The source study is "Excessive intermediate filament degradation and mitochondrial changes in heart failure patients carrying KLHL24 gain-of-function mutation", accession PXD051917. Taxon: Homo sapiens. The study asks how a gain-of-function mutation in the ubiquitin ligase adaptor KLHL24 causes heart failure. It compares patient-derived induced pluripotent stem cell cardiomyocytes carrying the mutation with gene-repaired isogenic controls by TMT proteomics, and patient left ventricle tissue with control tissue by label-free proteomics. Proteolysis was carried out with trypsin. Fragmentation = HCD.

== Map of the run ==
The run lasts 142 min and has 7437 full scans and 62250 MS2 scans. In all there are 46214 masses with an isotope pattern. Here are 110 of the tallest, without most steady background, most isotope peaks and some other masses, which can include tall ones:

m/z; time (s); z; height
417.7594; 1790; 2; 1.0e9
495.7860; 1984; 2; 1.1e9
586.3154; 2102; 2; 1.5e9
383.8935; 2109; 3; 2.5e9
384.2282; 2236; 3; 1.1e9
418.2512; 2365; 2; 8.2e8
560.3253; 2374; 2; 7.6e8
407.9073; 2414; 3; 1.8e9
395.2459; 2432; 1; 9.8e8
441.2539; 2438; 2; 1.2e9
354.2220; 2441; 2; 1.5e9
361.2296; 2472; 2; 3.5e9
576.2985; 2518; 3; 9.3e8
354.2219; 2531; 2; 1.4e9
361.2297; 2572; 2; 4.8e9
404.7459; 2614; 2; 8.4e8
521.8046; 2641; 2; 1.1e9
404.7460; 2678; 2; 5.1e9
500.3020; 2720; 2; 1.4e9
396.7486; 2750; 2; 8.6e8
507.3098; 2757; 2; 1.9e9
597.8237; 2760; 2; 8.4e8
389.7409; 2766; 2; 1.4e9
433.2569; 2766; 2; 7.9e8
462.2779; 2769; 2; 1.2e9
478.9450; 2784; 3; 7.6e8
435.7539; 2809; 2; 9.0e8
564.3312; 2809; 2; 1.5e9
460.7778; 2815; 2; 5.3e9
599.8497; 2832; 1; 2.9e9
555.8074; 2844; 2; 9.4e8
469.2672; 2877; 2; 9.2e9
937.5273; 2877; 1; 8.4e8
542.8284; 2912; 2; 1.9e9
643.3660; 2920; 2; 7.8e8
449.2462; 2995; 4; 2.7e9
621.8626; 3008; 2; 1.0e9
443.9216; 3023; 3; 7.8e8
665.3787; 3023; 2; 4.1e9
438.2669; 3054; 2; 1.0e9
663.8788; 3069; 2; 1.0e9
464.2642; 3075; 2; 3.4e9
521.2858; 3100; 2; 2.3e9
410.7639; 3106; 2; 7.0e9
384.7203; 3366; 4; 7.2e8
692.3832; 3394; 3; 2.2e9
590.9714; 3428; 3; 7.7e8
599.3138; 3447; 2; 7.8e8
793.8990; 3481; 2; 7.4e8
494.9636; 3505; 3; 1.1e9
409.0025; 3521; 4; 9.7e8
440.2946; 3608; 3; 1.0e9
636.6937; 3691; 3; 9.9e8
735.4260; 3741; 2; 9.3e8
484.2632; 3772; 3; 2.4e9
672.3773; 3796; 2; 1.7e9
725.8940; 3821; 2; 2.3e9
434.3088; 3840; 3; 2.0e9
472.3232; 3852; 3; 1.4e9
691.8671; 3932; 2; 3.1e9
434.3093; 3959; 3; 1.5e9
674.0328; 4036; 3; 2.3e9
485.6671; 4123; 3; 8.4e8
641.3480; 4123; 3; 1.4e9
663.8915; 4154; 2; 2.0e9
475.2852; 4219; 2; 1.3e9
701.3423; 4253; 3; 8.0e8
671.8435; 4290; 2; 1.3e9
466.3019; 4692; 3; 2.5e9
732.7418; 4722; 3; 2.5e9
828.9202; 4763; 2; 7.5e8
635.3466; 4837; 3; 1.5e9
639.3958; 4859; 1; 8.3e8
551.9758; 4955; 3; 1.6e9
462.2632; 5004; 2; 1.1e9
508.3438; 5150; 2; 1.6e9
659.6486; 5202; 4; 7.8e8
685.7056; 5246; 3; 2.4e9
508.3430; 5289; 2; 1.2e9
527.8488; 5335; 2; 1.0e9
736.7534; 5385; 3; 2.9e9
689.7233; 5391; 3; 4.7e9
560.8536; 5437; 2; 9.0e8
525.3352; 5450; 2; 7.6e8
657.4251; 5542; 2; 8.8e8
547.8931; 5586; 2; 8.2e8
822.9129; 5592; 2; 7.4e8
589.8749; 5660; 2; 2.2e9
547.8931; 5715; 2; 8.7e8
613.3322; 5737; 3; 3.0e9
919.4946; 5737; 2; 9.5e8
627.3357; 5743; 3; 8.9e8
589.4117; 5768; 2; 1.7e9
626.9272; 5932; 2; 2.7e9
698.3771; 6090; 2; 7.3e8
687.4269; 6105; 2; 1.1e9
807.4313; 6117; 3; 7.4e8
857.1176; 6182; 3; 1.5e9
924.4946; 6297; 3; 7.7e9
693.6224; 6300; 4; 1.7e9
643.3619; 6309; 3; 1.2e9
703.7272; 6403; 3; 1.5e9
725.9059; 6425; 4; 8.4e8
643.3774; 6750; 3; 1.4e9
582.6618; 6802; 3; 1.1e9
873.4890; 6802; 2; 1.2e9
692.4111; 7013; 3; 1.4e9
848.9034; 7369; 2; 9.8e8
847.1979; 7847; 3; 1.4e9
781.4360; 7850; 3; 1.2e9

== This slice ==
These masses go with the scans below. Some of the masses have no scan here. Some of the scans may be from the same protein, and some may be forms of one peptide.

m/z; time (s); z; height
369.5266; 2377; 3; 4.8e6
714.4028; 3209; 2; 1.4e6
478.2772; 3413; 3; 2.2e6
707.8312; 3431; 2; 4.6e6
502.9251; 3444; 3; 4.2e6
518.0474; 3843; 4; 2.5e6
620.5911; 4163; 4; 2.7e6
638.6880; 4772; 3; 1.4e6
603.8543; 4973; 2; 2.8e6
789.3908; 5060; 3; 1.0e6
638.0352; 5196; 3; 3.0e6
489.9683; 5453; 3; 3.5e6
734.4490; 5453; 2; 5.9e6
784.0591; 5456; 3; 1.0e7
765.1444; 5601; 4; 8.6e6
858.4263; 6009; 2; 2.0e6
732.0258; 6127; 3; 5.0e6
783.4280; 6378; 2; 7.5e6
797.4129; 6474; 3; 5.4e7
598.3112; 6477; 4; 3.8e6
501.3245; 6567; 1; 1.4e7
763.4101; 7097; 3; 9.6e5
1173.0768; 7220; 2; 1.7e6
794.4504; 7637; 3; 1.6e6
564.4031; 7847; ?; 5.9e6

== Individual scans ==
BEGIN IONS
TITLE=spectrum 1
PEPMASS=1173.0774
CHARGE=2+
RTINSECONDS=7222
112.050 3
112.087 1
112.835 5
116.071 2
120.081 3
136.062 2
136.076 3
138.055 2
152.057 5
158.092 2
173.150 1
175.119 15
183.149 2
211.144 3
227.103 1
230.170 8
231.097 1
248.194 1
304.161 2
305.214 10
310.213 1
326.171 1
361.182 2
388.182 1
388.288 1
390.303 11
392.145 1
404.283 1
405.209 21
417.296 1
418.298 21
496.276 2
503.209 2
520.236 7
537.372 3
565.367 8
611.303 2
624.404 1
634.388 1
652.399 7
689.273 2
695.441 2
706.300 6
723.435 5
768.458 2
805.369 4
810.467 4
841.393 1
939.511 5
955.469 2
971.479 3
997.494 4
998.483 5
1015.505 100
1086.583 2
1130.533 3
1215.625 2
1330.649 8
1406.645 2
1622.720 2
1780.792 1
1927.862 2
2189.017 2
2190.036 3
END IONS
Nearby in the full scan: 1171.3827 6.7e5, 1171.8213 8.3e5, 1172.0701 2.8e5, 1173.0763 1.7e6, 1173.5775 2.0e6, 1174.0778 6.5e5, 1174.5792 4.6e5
Top hit: (+304.21)-LFSASEFEDPLVGEDTER, probability 99%
From: Squalene synthase (FDFT1, P37268)
Ions assigned: imm. R-NH3 112.087; imm. F 120.081; y1-NH3 158.092; y1 175.119; internal-PL-CO 183.149; internal-PL 211.144; internal-TE 231.097; y2 304.161; whole tag 305.214; internal-PLV 310.213; internal-DPL 326.171; y3-NH3 388.182; a1 390.303; internal-FED 392.145; y3 405.209; b1 418.298; internal-PLVGE 496.276; y4-NH3 503.209; y4 520.236; a2 537.372; b2 565.367; internal-PLVGED 611.303; a3 624.404; b3-H2O 634.388; b3 652.399; y6-NH3 689.273; a4 695.441; y6 706.300; b4 723.435; y7 805.369; b5 810.467; b6 939.511; y9-H2O 997.494; y9-NH3 998.483; y9 1015.505; b7 1086.583; y10 1130.533; b8 1215.625; b9 1330.649; y12 1406.645; y14 1622.720; y16 1780.792; y17 1927.862

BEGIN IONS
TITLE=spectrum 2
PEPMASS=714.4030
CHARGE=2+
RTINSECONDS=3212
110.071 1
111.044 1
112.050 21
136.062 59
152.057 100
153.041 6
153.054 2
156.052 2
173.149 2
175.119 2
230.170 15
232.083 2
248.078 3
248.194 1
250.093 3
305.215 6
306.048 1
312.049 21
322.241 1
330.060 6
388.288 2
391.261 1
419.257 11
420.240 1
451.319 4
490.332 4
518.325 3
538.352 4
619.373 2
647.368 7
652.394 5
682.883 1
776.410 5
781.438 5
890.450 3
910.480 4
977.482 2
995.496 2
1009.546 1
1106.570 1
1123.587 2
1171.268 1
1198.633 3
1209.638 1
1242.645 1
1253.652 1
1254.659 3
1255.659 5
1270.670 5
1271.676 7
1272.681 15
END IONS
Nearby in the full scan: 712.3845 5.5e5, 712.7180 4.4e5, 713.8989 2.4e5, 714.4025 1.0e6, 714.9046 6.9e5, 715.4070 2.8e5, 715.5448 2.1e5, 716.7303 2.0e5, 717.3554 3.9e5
Top hit: (+304.21)-NVEENSK(+304.21), probability 99%
From: Biorientation of chromosomes in cell division protein 1-like 1 (BOD1L1, Q8NFC6)
Ions assigned: whole tag 305.215; a1 391.261; b1 419.257; y1 451.319; a2 490.332; b2 518.325; y2 538.352; a3 619.373; b3 647.368; y3 652.394; b4 776.410; y4 781.438; b5 890.450; y5 910.480; b6 977.482; y6 1009.546

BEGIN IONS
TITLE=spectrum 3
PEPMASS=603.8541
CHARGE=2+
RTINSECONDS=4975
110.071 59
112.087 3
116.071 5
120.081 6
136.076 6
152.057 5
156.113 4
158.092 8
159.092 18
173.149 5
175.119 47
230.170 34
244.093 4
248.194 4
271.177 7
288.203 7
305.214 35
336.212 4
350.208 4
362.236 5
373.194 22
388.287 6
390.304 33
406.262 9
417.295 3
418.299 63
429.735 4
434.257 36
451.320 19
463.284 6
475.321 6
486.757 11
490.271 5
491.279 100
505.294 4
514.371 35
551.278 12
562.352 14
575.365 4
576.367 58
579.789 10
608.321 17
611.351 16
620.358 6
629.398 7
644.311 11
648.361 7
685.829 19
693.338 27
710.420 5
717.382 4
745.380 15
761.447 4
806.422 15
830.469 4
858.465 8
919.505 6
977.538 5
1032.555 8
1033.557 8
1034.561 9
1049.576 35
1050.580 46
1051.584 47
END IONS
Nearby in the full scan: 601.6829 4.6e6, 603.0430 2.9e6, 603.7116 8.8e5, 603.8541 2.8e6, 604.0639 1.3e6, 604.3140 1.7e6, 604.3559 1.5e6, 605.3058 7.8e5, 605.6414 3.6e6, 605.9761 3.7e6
Top hit: (+304.21)-GSEDLLLR, probability 98%
From: CMP-N-acetylneuraminate-beta-galactosamide-alpha-2,3-sialyltransferase 4 (ST3GAL4, Q11206)
Ions assigned: imm. R-NH3 112.087; y1-NH3 158.092; y1 175.119; y2-NH3 271.177; y2 288.203; whole tag 305.214; b1 362.236; y4 514.371; y5 629.398; b4 693.338; b5 806.422; b6 919.505
Probable co-eluting peptide: (+304.21)-SSEHINEGETAMLVC(+57.02)K(+304.21) [z=4] - y1 451.320; b3 608.321; y2 611.351; y3 710.420; b4 745.380; b5 858.465

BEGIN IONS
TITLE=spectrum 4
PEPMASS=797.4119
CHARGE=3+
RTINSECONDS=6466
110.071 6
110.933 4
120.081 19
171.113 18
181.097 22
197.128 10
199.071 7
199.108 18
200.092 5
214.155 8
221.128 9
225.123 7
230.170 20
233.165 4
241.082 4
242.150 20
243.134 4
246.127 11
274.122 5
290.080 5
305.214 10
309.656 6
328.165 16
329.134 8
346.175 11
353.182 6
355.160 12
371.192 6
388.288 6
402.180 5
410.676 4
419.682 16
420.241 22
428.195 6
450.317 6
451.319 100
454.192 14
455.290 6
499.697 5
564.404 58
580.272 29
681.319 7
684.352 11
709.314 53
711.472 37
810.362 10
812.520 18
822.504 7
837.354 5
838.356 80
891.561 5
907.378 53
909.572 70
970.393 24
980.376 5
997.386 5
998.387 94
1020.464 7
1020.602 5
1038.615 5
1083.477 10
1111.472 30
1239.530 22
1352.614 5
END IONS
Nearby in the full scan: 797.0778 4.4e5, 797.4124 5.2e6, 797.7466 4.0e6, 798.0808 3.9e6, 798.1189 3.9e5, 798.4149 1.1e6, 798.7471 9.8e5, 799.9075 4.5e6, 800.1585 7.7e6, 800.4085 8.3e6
Top hit: (+304.21)-DC(+57.02)EEC(+57.02)IQLEPTFIK(+304.21), probability 99%
From: Stress-induced-phosphoprotein 1 (STIP1, P31948)
Ions assigned: imm. F 120.081; internal-PT-CO 171.113; internal-PT-H2O 181.097; internal-PT 199.108; internal-IQ-CO 214.155; internal-LE-H2O 225.123; internal-IQ 242.150; internal-LE 243.134; internal-C(+57.02)I-CO 246.127; internal-C(+57.02)I 274.122; internal-C(+57.02)E 290.080; whole tag 305.214; internal-PTF-H2O 328.165; internal-PTF 346.175; internal-QLE-H2O 353.182; internal-QLE 371.192; internal-C(+57.02)IQ 402.180; b1 420.241; y1 451.319; y5 2+ 455.290; y2 564.404; b2 580.272; a3 681.319; b3 709.314; y3 711.472; a4 810.362; y4 812.520; b4 838.356; y5-H2O 891.561; y5 909.572; a5 970.393; b5-H2O 980.376; b5 998.387; y6-H2O 1020.602; y6 1038.615; a6 1083.477; b6 1111.472; b7 1239.530; b8 1352.614

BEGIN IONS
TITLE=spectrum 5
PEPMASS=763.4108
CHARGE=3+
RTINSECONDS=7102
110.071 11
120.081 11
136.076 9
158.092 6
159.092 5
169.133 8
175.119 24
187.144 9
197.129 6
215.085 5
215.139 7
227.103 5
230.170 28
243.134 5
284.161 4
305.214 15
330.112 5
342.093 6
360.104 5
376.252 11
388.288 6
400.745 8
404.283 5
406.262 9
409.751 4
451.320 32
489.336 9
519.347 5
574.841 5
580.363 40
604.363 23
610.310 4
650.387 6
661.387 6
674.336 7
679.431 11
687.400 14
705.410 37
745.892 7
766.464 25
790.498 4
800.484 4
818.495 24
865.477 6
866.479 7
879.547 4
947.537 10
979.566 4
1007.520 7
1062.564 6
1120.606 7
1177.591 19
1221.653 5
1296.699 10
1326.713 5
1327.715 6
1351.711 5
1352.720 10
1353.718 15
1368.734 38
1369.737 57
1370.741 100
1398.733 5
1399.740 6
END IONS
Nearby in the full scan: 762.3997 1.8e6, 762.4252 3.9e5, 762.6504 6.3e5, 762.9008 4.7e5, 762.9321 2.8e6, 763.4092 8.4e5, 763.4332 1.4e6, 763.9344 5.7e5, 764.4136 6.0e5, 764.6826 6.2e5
Top hit: (+304.21)-ALDTLEDDMTISVEK(+304.21), probability 99%
From: Squalene synthase (FDFT1, P37268)
Ions assigned: whole tag 305.214; internal-EDD-H2O 342.093; internal-EDD 360.104; b1 376.252; y1 451.320; b2 489.336; y2 580.363; b3 604.363; y3 679.431; b4-H2O 687.400; b4 705.410; y4 766.464; a5 790.498; b5-H2O 800.484; b5 818.495; y5 879.547; b6 947.537; b7 1062.564; b8 1177.591

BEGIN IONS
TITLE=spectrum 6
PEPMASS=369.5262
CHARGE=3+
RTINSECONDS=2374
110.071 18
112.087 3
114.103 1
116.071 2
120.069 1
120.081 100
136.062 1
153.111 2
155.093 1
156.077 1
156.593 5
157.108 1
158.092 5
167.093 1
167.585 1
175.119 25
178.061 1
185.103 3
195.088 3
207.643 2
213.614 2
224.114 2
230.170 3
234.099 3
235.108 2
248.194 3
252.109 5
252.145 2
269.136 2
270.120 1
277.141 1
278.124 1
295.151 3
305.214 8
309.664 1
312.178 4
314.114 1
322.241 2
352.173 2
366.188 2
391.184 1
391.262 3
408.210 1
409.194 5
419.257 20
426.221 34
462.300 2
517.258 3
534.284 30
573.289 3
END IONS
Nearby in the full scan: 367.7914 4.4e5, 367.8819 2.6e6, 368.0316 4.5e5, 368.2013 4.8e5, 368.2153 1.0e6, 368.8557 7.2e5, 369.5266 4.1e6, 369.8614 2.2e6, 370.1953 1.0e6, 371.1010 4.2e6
Top hit: (+304.21)-NDFGGHR, probability 99%
From: Semaphorin-3A (SEMA3A, Q14563)
Ions assigned: imm. H 110.071; imm. R-NH3 112.087; imm. F 120.081; y2 2+ 156.593; y1-H2O 157.108; y1-NH3 158.092; internal-GH-CO 167.093; y1 175.119; y3 2+ 185.103; internal-GH 195.088; y4 2+ 213.614; internal-GGH 252.109; y2-NH3 295.151; whole tag 305.214; y2 312.178; y3-NH3 352.173; a1 391.262; y4-H2O 408.210; y4-NH3 409.194; b1 419.257; y4 426.221; b2-NH3 517.258; b2 534.284; y5 573.289

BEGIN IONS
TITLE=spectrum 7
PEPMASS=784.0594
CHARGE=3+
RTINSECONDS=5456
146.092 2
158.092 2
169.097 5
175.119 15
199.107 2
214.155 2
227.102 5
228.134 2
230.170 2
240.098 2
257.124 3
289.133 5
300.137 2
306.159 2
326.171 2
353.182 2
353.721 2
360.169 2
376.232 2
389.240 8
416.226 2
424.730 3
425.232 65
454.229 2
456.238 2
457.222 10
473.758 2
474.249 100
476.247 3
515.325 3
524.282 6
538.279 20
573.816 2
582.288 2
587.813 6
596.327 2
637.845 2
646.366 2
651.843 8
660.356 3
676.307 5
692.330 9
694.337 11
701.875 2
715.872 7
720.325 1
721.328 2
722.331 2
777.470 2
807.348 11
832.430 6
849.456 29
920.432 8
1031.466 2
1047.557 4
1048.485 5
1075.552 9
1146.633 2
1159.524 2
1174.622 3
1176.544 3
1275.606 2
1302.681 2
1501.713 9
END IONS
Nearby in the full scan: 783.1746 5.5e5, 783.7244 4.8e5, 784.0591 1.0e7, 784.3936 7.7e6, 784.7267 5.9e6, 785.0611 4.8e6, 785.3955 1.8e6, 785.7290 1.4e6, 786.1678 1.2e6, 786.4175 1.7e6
Top hit: (+304.21)-RAMADPEVQQIMSDPAMR, probability 99%
From: Stress-induced-phosphoprotein 1 (STIP1, P31948)
Ions assigned: y1-NH3 158.092; internal-PA 169.097; y1 175.119; internal-PE-CO 199.107; internal-PE 227.102; internal-VQ 228.134; internal-QQ 257.124; y2-NH3 289.133; internal-PAM 300.137; y2 306.159; internal-PEV 326.171; y3-NH3 360.169; b5-H2O 2+ 416.226; b5 2+ 425.232; internal-PEVQ 454.229; y4-H2O 456.238; y4-NH3 457.222; b6 2+ 473.758; y4 474.249; b2-NH3 515.325; b7 2+ 538.279; internal-PEVQQ 582.288; b8 2+ 587.813; b3-NH3 646.366; b9 2+ 651.843; y6 676.307; b10 2+ 715.872; y7 807.348; b5-NH3 832.430; b5 849.456; y8 920.432; y9-NH3 1031.466; a7 1047.557; y9 1048.485; b7 1075.552; y10-NH3 1159.524; b8 1174.622; y10 1176.544; y11 1275.606; b9 1302.681; y13 1501.713

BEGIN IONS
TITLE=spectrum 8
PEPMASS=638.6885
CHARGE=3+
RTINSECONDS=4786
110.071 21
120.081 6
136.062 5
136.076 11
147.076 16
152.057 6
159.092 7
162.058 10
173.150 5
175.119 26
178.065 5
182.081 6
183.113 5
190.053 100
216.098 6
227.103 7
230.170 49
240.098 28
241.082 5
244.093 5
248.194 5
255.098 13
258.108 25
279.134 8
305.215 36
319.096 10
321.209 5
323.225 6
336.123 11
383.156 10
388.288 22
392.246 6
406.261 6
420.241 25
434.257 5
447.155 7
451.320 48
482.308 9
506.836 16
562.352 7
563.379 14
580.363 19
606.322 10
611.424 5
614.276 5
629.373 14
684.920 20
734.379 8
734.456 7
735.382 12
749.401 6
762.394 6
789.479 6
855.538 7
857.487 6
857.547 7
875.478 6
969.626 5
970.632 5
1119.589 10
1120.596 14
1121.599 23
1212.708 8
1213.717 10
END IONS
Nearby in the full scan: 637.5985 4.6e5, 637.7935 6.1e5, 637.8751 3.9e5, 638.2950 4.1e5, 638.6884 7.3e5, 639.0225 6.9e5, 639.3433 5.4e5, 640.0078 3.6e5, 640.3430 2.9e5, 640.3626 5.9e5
Top hit: (+42.01)-M(+15.99)EQVNELK(+304.21)EK(+304.21), probability 99%
From: Stress-induced-phosphoprotein 1 (STIP1, P31948)
Ions assigned: a1 162.058; b1 190.053; b2-CH4SO 255.098; whole tag 305.215; b2 319.096; b3-CH4SO 383.156; b3 447.155; y1 451.320; y3 2+ 506.836; y2-H2O 562.352; y4 2+ 563.379; y2 580.363; y6 2+ 684.920; y7 2+ 734.456; y8-H2O 2+ 789.479

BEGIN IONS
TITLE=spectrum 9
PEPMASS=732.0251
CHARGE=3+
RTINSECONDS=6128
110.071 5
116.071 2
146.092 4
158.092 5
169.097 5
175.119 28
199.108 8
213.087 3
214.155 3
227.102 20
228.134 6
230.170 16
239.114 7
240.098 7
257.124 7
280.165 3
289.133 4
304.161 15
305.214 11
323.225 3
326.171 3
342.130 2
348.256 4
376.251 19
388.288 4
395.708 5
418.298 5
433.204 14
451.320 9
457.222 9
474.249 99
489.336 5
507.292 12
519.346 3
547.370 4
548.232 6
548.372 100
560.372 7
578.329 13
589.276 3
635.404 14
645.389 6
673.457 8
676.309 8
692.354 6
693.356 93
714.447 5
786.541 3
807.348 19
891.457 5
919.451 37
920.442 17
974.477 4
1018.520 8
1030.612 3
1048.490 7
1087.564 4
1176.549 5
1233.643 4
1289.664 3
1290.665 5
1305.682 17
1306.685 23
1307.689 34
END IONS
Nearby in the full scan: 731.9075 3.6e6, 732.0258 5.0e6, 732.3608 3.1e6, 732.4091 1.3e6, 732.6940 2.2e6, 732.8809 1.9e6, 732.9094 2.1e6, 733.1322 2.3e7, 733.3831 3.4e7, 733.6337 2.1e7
Against scan 7, the neutral mass is about 156.10 Da lighter. Recurring here: that scan's y1, y4, y6, y7, y9 and y10. Shifted by that mass: that scan's b5 to 693.356 (b4 here), b7 to 919.451 (b6 here), b8 to 1018.520 (b7 here).
Top hit: (+304.21)-AMADPEVQQIMSDPAMR, probability 99%
From: Stress-induced-phosphoprotein 1 (STIP1, P31948)
Ions assigned: y1-NH3 158.092; internal-PA 169.097; y1 175.119; internal-PE-CO 199.108; internal-DP 213.087; internal-PE 227.102; internal-VQ 228.134; internal-QQ 257.124; y2-NH3 289.133; whole tag 305.214; internal-PEV 326.171; internal-DPE 342.130; a1 348.256; b1 376.251; y4-NH3 457.222; y4 474.249; b2 507.292; b3 578.329; y5 589.276; y6 676.309; b4 693.356; y7 807.348; a6 891.457; b6 919.451; b7 1018.520; y9 1048.490; y10 1176.549

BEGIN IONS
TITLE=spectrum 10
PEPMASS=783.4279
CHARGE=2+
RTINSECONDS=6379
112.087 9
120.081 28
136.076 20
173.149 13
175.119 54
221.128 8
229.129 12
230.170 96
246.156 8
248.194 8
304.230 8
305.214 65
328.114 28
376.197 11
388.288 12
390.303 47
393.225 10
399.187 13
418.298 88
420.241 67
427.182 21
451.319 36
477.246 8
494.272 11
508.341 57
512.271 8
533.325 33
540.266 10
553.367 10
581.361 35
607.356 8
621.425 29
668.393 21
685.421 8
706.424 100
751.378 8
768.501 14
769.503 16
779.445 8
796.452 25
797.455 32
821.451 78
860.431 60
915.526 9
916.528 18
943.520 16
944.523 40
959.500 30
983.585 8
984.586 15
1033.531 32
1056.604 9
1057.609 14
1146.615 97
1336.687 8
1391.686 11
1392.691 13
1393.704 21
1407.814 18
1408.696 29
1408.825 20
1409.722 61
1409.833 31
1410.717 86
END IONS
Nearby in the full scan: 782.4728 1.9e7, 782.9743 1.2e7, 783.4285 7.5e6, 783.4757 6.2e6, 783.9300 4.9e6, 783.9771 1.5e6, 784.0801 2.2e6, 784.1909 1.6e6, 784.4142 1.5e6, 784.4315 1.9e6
Top hit: (+304.21)-DLPDDVITFAR, probability 99%
From: Semaphorin-3A (SEMA3A, Q14563)
Ions assigned: imm. R-NH3 112.087; imm. F 120.081; y1 175.119; y2-NH3 229.129; y2 246.156; whole tag 305.214; internal-PDD 328.114; y3-NH3 376.197; y3 393.225; b1 420.241; internal-PDDV 427.182; y4-NH3 477.246; y4 494.272; b2 533.325; internal-PDDVI 540.266; y5 607.356; y6 706.424; y7 821.451; b5 860.431; b6 959.500; y9 1033.531; y10 1146.615
Probable co-eluting peptide: (+304.21)-LYSQFLGK(+304.21) [z=2] - y1 451.319; y2 508.341; b2 581.361; y3 621.425; b3 668.393; b4 796.452; b5 943.520; y6 983.585; b6 1056.604

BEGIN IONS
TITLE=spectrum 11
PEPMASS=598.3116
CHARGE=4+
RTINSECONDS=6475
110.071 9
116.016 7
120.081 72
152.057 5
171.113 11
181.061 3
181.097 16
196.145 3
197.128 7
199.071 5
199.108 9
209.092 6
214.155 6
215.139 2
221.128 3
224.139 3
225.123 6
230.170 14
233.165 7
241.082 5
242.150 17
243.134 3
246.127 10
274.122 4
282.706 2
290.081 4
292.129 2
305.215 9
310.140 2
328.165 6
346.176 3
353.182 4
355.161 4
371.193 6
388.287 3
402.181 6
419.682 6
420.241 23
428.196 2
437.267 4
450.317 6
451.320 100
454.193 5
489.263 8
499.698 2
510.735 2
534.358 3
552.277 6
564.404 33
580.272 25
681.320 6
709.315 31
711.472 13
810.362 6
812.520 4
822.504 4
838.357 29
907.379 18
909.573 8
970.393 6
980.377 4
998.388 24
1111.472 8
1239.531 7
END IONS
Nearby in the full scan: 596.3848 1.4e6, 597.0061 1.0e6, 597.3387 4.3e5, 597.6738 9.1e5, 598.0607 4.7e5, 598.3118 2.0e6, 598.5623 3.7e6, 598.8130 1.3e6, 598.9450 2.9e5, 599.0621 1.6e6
Same neutral mass as scan 4, in a different charge state and at about the same time. Shared peaks include that scan's b5, b6, b7, y1, y2, y3, y4 and y5.
Top hit: (+304.21)-DC(+57.02)EEC(+57.02)IQLEPTFIK(+304.21), probability 99%
From: Stress-induced-phosphoprotein 1 (STIP1, P31948)
Ions assigned: imm. F 120.081; internal-PT-CO 171.113; internal-PT-H2O 181.097; internal-PT 199.108; internal-IQ-CO 214.155; internal-LE-CO 215.139; internal-LE-H2O 225.123; internal-IQ 242.150; internal-LE 243.134; internal-C(+57.02)I-CO 246.127; internal-C(+57.02)I 274.122; y2 2+ 282.706; internal-C(+57.02)E 290.081; whole tag 305.215; internal-PTF-H2O 328.165; internal-PTF 346.176; internal-QLE-H2O 353.182; internal-QLE 371.193; internal-C(+57.02)IQ 402.181; b1 420.241; y1 451.320; a2 552.277; y2 564.404; b2 580.272; a3 681.320; b3 709.315; y3 711.472; a4 810.362; y4 812.520; b4 838.357; y5 909.573; a5 970.393; b5-H2O 980.377; b5 998.388; b6 1111.472; b7 1239.531

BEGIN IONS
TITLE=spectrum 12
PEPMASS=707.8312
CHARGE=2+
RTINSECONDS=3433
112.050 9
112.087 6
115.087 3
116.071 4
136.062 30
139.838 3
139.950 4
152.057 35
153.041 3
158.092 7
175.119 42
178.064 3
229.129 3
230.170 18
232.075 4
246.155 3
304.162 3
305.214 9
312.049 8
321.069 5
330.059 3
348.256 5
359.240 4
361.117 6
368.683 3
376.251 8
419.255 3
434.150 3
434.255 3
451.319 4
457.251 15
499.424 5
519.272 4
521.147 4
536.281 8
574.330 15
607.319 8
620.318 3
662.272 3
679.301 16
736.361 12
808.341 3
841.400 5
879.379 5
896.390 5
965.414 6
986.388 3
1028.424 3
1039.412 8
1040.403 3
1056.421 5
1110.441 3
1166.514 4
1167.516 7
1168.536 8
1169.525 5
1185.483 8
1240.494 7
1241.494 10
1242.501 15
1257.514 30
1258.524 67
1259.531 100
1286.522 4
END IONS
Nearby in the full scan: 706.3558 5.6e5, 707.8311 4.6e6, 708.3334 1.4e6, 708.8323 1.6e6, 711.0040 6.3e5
Top hit: (+304.21)-AC(+57.02)AEC(+57.02)C(+57.02)LAR, probability 99%
From: Semaphorin-3A (SEMA3A, Q14563) (or a close relative)
Ions assigned: imm. R-NH3 112.087; y1-NH3 158.092; y1 175.119; y2-NH3 229.129; y2 246.155; whole tag 305.214; a1 348.256; y3 359.240; internal-C(+57.02)AE 361.117; b1 376.251; internal-C(+57.02)C(+57.02)L 434.150; y4 519.272; internal-C(+57.02)AEC(+57.02) 521.147; b2 536.281; b3 607.319; y5-NH3 662.272; y5 679.301; b4 736.361; y6 808.341; y7 879.379; b5 896.390; a6 1028.424; y8 1039.412; b6 1056.421

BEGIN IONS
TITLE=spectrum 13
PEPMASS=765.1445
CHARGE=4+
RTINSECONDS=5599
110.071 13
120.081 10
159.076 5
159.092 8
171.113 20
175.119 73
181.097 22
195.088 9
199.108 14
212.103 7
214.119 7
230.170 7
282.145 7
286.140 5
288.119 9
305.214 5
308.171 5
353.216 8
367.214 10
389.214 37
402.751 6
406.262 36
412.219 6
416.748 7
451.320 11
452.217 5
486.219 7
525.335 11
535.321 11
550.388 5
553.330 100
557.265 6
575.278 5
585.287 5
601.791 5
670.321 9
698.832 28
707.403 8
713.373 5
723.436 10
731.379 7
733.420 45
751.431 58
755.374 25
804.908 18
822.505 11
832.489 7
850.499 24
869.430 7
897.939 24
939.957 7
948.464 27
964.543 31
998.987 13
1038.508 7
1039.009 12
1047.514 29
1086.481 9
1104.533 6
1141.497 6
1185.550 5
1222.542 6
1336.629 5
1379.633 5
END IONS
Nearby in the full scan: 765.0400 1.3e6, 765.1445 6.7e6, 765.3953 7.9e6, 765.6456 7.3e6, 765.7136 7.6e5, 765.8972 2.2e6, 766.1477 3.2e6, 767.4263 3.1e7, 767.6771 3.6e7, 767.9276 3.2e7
Top hit: (+304.21)-TFPTVNPTTGEVIGHVAEGDRADVDR, probability 99%
From: Aldehyde dehydrogenase X, mitochondrial (ALDH1B1, P30837)
Ions assigned: imm. H 110.071; imm. F 120.081; internal-TG 159.076; internal-IG 171.113; y1 175.119; internal-PT-H2O 181.097; internal-GH 195.088; internal-PT 199.108; internal-NP 212.103; internal-VN 214.119; internal-GEV 286.140; internal-TGE 288.119; whole tag 305.214; internal-IGH 308.171; y3 389.214; b1 406.262; internal-PTVN 412.219; y8 2+ 452.217; internal-PTTGE 486.219; a2 525.335; b2-H2O 535.321; b2 553.330; y5-H2O 557.265; y5 575.278; internal-PTTGEV 585.287; y11 2+ 601.791; y12 2+ 670.321; y13 2+ 698.832; y6-H2O 713.373; a4 723.436; y6 731.379; b4-H2O 733.420; b4 751.431; y14 2+ 755.374; y15 2+ 804.908; a5 822.505; b5-H2O 832.489; b5 850.499; y16 2+ 869.430; y17 2+ 897.939; y18-NH3 2+ 939.957; y18 2+ 948.464; b6 964.543; y19 2+ 998.987; y20-H2O 2+ 1038.508; y20-NH3 2+ 1039.009; y20 2+ 1047.514; y10-NH3 1086.481; y21 2+ 1104.533; y11-NH3 1185.550; y13-NH3 1379.633

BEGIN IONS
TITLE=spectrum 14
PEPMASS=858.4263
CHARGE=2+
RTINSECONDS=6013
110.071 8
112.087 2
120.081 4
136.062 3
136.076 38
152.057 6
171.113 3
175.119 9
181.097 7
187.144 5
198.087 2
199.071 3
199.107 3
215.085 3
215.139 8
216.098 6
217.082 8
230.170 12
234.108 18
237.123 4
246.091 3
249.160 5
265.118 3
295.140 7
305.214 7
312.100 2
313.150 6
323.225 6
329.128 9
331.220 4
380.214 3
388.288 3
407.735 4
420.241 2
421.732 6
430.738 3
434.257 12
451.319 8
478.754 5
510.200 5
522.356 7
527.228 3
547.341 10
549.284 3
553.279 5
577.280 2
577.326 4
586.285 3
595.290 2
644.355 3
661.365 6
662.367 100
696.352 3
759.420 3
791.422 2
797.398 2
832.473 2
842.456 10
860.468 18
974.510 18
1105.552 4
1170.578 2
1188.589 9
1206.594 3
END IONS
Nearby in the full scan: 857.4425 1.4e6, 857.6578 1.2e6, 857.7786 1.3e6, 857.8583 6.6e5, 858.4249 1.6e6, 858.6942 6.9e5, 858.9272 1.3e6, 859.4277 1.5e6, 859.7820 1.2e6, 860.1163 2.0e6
Top hit: (+304.21)-ELDPTNMTYITN, probability 99%
From: Stress-induced-phosphoprotein 1 (STIP1, P31948)
Ions assigned: imm. Y 136.076; internal-PT-CO 171.113; internal-PT-H2O 181.097; internal-IT-CO 187.144; internal-PT 199.107; internal-IT 215.139; y2-H2O 216.098; y2-NH3 217.082; y2 234.108; internal-TY-CO 237.123; internal-NM 246.091; internal-TY 265.118; internal-PTN-H2O 295.140; whole tag 305.214; internal-PTN 313.150; b1 434.257; internal-NMTY 510.200; b2 547.341; b3-H2O 644.355; b3 662.367; b4 759.420; a5 832.473; b5-H2O 842.456; b5 860.468; b6 974.510; b7 1105.552; b8-H2O 1188.589; b8 1206.594

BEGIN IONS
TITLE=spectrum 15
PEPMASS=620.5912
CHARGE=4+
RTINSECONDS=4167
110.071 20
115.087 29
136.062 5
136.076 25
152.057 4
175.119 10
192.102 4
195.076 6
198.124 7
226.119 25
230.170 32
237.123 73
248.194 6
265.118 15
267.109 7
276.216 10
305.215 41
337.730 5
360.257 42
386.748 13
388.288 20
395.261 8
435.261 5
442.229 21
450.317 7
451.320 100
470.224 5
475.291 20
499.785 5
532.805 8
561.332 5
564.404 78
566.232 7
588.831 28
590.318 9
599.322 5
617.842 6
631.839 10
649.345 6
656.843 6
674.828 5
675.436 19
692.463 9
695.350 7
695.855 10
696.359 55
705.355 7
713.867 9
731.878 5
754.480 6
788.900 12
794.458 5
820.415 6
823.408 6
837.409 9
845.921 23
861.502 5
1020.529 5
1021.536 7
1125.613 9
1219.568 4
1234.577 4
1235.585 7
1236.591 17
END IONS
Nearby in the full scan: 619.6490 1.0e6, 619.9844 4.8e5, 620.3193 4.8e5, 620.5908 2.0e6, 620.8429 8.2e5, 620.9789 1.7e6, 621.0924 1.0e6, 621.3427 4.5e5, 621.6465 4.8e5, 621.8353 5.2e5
Top hit: TYEEGLK(+304.21)HEANNPQLK(+304.21), probability 99%
From: Stress-induced-phosphoprotein 1 (STIP1, P31948)
Ions assigned: imm. H 110.071; imm. Y 136.076; internal-PQ-CO 198.124; internal-PQ 226.119; a2 237.123; b2 265.118; internal-HE 267.109; whole tag 305.215; y4-NH3 2+ 386.748; y4 2+ 395.261; y1 451.320; y2 564.404; b8 2+ 631.839; y3-NH3 675.436; y3 692.463; b9 2+ 696.359; b10 2+ 731.878; b11 2+ 788.900; b12-NH3 2+ 837.409; b12 2+ 845.921; b7 1125.613

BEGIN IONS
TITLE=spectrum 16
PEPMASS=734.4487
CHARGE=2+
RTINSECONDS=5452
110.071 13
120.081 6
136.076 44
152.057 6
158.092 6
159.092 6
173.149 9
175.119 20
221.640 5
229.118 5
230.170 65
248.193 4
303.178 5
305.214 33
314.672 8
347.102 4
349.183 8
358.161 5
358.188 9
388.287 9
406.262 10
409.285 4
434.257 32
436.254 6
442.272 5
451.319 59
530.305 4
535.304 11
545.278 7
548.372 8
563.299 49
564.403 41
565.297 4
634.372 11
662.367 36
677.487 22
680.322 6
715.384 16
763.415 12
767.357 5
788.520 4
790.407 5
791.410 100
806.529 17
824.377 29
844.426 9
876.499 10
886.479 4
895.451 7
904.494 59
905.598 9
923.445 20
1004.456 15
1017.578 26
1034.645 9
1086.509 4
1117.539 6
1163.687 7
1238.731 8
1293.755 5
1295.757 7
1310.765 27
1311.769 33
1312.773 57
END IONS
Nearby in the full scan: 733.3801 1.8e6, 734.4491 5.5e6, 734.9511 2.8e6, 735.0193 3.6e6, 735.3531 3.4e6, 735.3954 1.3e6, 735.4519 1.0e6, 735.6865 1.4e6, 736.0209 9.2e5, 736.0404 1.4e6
Top hit: (+304.21)-EEVEILK(+304.21), probability 99%
From: TSC22 domain family protein 3 (TSC22D3, Q99576)
Ions assigned: internal-EV 229.118; whole tag 305.214; internal-EVE 358.161; a1 406.262; b1 434.257; y1 451.319; a2 535.304; b2 563.299; y2 564.403; a3 634.372; b3 662.367; y3 677.487; a4 763.415; y4-H2O 788.520; b4 791.410; y4 806.529; a5 876.499; b5-H2O 886.479; b5 904.494; y5 905.598; b6 1017.578; y6 1034.645

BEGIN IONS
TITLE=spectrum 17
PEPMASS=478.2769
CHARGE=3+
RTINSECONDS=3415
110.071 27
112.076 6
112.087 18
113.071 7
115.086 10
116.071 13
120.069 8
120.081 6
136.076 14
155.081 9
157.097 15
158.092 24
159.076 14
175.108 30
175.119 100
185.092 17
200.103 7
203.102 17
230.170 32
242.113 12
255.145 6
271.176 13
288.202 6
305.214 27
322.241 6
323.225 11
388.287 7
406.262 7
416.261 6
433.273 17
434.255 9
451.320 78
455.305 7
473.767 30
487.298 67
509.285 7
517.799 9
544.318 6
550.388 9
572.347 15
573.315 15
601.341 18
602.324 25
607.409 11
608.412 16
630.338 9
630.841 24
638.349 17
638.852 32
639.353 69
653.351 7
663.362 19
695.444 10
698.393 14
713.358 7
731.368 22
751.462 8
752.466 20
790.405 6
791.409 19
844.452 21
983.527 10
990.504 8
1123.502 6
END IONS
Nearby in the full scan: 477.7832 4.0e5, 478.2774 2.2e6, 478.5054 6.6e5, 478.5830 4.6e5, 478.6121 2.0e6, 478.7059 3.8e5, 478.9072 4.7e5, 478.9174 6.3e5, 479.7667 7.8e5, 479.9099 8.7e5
Top hit: (+304.21)-QRLEDAQLR, probability 99%
From: Protein WWC3 (WWC3, Q9ULE0)
Ions assigned: imm. R-NH3 112.087; y1-NH3 158.092; y1 175.119; y2-NH3 271.176; y2 288.202; whole tag 305.214; y3 416.261; b1 433.273; b5 2+ 473.767; y4 487.298; b6 2+ 509.285; b2-NH3 572.347; b7 2+ 573.315; y5 602.324; y6-H2O 713.358; y6 731.368; y7 844.452; y8-NH3 983.527

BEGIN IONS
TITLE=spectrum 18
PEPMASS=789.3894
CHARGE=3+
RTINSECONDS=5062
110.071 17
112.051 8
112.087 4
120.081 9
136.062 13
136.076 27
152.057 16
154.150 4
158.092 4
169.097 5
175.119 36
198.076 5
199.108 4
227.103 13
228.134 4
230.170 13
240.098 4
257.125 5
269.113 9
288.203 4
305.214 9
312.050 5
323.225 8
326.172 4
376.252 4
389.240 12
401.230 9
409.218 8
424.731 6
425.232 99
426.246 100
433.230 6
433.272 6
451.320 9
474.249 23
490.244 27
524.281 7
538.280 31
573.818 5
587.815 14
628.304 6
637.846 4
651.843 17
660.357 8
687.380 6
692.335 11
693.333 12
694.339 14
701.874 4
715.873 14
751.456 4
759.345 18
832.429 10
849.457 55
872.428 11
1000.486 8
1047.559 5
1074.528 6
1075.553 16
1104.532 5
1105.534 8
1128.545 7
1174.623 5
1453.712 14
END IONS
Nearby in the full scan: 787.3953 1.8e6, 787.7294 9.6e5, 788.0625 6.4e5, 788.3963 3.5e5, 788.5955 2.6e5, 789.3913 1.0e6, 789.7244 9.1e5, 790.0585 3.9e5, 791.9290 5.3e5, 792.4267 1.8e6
Against scan 7, the neutral mass is about 15.99 Da heavier. Shared peaks include that scan's b7, b7 2+, b8, b8 2+, b9 2+, b10 2+, y1 and y4.
Top hit: (+304.21)-RAMADPEVQQIM(+15.99)SDPAMR, probability 70% or (+304.21)-RAMADPEVQQIMSDPAM(+15.99)R, probability 20%
Too few site-determining ions to place the modification firmly.
From: Stress-induced-phosphoprotein 1 (STIP1, P31948)
Ions assigned for the first candidate: imm. R-NH3 112.087; y1-NH3 158.092; y1 175.119; whole tag 305.214; internal-PEV 326.172; b5 2+ 425.232; y4 474.249; b7 2+ 538.280; b8 2+ 587.815; b9 2+ 651.843; b10 2+ 715.873; y7-CH4SO 759.345; b5-NH3 832.429; b5 849.457; y8-CH4SO 872.428; y9-CH4SO 1000.486; a7 1047.559; b7 1075.553; y10-CH4SO 1128.545; b8 1174.623; y13-CH4SO 1453.712

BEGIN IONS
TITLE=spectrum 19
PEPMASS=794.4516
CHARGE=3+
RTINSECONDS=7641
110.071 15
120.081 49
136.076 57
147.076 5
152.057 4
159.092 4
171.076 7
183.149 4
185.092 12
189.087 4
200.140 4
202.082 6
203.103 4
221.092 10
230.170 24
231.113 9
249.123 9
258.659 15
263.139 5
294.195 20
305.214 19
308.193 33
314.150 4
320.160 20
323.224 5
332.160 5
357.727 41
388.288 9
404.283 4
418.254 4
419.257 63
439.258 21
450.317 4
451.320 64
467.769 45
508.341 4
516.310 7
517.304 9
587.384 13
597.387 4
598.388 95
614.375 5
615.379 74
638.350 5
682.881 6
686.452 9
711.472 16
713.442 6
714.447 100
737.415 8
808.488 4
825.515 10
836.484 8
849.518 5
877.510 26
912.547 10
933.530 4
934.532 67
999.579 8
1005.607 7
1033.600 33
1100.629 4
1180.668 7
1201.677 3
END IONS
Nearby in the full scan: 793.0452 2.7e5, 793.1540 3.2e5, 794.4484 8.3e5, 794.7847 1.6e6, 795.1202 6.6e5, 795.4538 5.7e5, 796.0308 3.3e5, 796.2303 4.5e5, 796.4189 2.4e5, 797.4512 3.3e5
Top hit: (+304.21)-NPVVYGVFTTSSNIFK(+304.21), probability 99%
From: Semaphorin-3A (SEMA3A, Q14563)
Ions assigned: imm. F 120.081; imm. Y 136.076; internal-TS-H2O 171.076; internal-TT-H2O 185.092; internal-TS 189.087; internal-SN 202.082; internal-TT 203.103; internal-YG 221.092; internal-FT-H2O 231.113; internal-FT 249.123; internal-VY 263.139; whole tag 305.214; internal-VYG 320.160; b1 419.257; y1 451.320; b2 516.310; a3 587.384; y2 598.388; b3 615.379; a4 686.452; y3 711.472; b4 714.447; y4-NH3 808.488; y4 825.515; a5 849.518; b5 877.510; y5 912.547; b6 934.532; y6 999.579; a7 1005.607; b7 1033.600; y7 1100.629; b8 1180.668; y8 1201.677

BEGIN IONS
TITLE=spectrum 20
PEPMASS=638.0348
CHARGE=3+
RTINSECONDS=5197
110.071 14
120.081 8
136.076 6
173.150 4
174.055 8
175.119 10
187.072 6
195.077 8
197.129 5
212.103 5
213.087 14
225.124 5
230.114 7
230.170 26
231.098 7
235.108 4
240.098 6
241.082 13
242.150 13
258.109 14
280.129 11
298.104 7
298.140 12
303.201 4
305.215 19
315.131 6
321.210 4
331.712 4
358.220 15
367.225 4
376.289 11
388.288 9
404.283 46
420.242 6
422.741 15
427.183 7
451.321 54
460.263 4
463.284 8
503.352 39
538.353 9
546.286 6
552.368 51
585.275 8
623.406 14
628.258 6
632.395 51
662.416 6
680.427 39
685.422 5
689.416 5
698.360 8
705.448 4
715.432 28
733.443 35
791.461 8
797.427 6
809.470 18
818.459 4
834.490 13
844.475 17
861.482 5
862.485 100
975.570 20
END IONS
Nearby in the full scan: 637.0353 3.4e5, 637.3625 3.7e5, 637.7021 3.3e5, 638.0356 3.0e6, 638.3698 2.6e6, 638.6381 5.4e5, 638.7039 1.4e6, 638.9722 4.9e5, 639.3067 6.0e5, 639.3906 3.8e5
Top hit: (+304.21)-VVETELQEGATK(+304.21), probability 99%
From: Biorientation of chromosomes in cell division protein 1-like 1 (BOD1L1, Q8NFC6)
Ions assigned: internal-EG 187.072; internal-GAT-H2O 212.103; internal-ET-H2O 213.087; internal-GAT 230.114; internal-ET 231.098; internal-QE-H2O 240.098; internal-LQ 242.150; internal-QE 258.109; y3-H2O 2+ 303.201; whole tag 305.215; internal-QEG 315.131; y4-H2O 2+ 331.712; a1 376.289; b1 404.283; y1 451.321; y6-H2O 2+ 460.263; b2 503.352; y2 552.368; y3 623.406; b3 632.395; y4-H2O 662.416; y4 680.427; a4 705.448; b4-H2O 715.432; b4 733.443; y5-H2O 791.461; y5 809.470; a5 834.490; b5-H2O 844.475; b5 862.485; b6 975.570

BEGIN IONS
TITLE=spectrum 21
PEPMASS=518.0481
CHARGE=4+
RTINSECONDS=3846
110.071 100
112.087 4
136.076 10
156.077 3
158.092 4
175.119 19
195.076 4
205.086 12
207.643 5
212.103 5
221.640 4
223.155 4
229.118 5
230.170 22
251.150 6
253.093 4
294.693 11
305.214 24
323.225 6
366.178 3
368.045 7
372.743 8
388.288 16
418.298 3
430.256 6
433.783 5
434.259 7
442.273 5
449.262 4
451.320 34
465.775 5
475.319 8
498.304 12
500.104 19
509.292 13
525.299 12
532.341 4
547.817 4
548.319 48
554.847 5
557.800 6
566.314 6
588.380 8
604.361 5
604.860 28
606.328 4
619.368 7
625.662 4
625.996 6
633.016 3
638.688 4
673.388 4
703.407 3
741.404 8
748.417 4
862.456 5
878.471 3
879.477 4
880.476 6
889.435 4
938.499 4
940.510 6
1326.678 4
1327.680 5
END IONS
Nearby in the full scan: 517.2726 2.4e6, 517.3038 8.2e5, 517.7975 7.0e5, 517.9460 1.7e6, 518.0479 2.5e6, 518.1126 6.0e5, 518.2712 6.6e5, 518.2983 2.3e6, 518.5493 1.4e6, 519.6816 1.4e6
Top hit: (+304.21)-K(+304.21)EELEEDHK(+304.21), probability 99%
From: HMG box transcription factor BBX (BBX, Q8WY36)
Ions assigned: imm. H 110.071; y2 2+ 294.693; whole tag 305.214; b2 2+ 433.783; y1 451.320; b3 2+ 498.304; b4 2+ 554.847; y2 588.380; b5 2+ 619.368; y3 703.407; b7 2+ 741.404

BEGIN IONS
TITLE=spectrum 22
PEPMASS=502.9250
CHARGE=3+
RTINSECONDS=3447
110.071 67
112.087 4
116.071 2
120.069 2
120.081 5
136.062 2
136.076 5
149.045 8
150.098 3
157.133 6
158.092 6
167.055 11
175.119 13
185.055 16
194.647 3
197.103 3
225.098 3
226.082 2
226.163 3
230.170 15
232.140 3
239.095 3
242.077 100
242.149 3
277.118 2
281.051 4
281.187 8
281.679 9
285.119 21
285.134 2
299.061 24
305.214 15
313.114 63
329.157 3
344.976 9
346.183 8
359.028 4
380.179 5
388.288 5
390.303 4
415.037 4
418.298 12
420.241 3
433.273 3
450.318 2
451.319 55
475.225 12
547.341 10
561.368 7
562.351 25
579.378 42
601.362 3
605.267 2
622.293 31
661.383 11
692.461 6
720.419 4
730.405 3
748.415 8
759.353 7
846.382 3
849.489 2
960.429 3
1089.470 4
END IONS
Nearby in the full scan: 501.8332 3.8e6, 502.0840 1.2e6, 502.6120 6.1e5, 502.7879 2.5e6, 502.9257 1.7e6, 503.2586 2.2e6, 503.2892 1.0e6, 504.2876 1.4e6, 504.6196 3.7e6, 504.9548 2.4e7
Top hit: (+304.21)-LENSHFENGR, probability 99%
From: Semaphorin-3A (SEMA3A, Q14563)
Ions assigned: imm. H 110.071; imm. R-NH3 112.087; imm. F 120.081; y1-NH3 158.092; y1 175.119; y2 232.140; whole tag 305.214; y3-NH3 329.157; y3 346.183; y6 2+ 380.179; a1 390.303; b1 418.298; y4 475.225; b2 547.341; y5-NH3 605.267; y5 622.293; b3 661.383; a4 720.419; b4-H2O 730.405; b4 748.415; y6 759.353; y7 846.382; y8 960.429; y9 1089.470

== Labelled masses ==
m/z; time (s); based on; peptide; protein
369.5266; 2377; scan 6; (+304.21)-NDFGGHR; SEMA3A
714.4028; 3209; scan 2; (+304.21)-NVEENSK(+304.21); BOD1L1
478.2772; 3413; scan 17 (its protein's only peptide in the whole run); (+304.21)-QRLEDAQLR; WWC3 (rests on one peptide)
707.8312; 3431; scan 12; (+304.21)-AC(+57.02)AEC(+57.02)C(+57.02)LAR; SEMA3A (or a close relative)
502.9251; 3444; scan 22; (+304.21)-LENSHFENGR; SEMA3A
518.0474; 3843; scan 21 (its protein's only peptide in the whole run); (+304.21)-K(+304.21)EELEEDHK(+304.21); BBX (rests on one peptide)
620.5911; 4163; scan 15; TYEEGLK(+304.21)HEANNPQLK(+304.21); STIP1
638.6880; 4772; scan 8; (+42.01)-M(+15.99)EQVNELK(+304.21)EK(+304.21); STIP1
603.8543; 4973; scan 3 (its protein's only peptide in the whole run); (+304.21)-GSEDLLLR; ST3GAL4 (rests on one peptide)
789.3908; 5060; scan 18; (+304.21)-RAMADPEVQQIM(+15.99)SDPAMR (site uncertain); STIP1
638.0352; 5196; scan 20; (+304.21)-VVETELQEGATK(+304.21); BOD1L1
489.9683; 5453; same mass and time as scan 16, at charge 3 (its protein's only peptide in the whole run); (+304.21)-EEVEILK(+304.21); TSC22D3 (rests on one peptide)
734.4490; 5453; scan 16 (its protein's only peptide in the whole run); (+304.21)-EEVEILK(+304.21); TSC22D3 (rests on one peptide)
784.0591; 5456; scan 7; (+304.21)-RAMADPEVQQIMSDPAMR; STIP1
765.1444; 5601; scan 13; (+304.21)-TFPTVNPTTGEVIGHVAEGDRADVDR; ALDH1B1
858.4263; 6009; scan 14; (+304.21)-ELDPTNMTYITN; STIP1
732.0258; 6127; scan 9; (+304.21)-AMADPEVQQIMSDPAMR; STIP1
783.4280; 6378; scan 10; (+304.21)-DLPDDVITFAR; SEMA3A
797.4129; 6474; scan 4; (+304.21)-DC(+57.02)EEC(+57.02)IQLEPTFIK(+304.21); STIP1
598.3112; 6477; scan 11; (+304.21)-DC(+57.02)EEC(+57.02)IQLEPTFIK(+304.21); STIP1
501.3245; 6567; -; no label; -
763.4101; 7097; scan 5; (+304.21)-ALDTLEDDMTISVEK(+304.21); FDFT1
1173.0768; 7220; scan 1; (+304.21)-LFSASEFEDPLVGEDTER; FDFT1
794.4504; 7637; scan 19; (+304.21)-NPVVYGVFTTSSNIFK(+304.21); SEMA3A
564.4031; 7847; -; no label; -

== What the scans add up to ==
- Scans 1 and 5: 2 peptides of Squalene synthase (FDFT1, P37268). These scans cover residues 78-92 and 186-203 of its 417 residues.
- Scans 2 and 20: 2 peptides of Biorientation of chromosomes in cell division protein 1-like 1 (BOD1L1, Q8NFC6). These scans cover residues 582-588 and 923-934 of its 3051 residues.
- Scans 4, 7, 8, 9, 11, 14, 15 and 18: 6 peptides of Stress-induced-phosphoprotein 1 (STIP1, P31948). These scans cover residues 1-10, 94-109, 253-264, 416-429 and 488-505 of its 543 residues.
- Scans 6, 10, 12, 19 and 22: 5 peptides of Semaphorin-3A (SEMA3A, Q14563). These scans cover residues 157-166, 271-277, 321-336, 394-404 and 523-531 of its 771 residues. 1 of the peptides could also come from a close relative.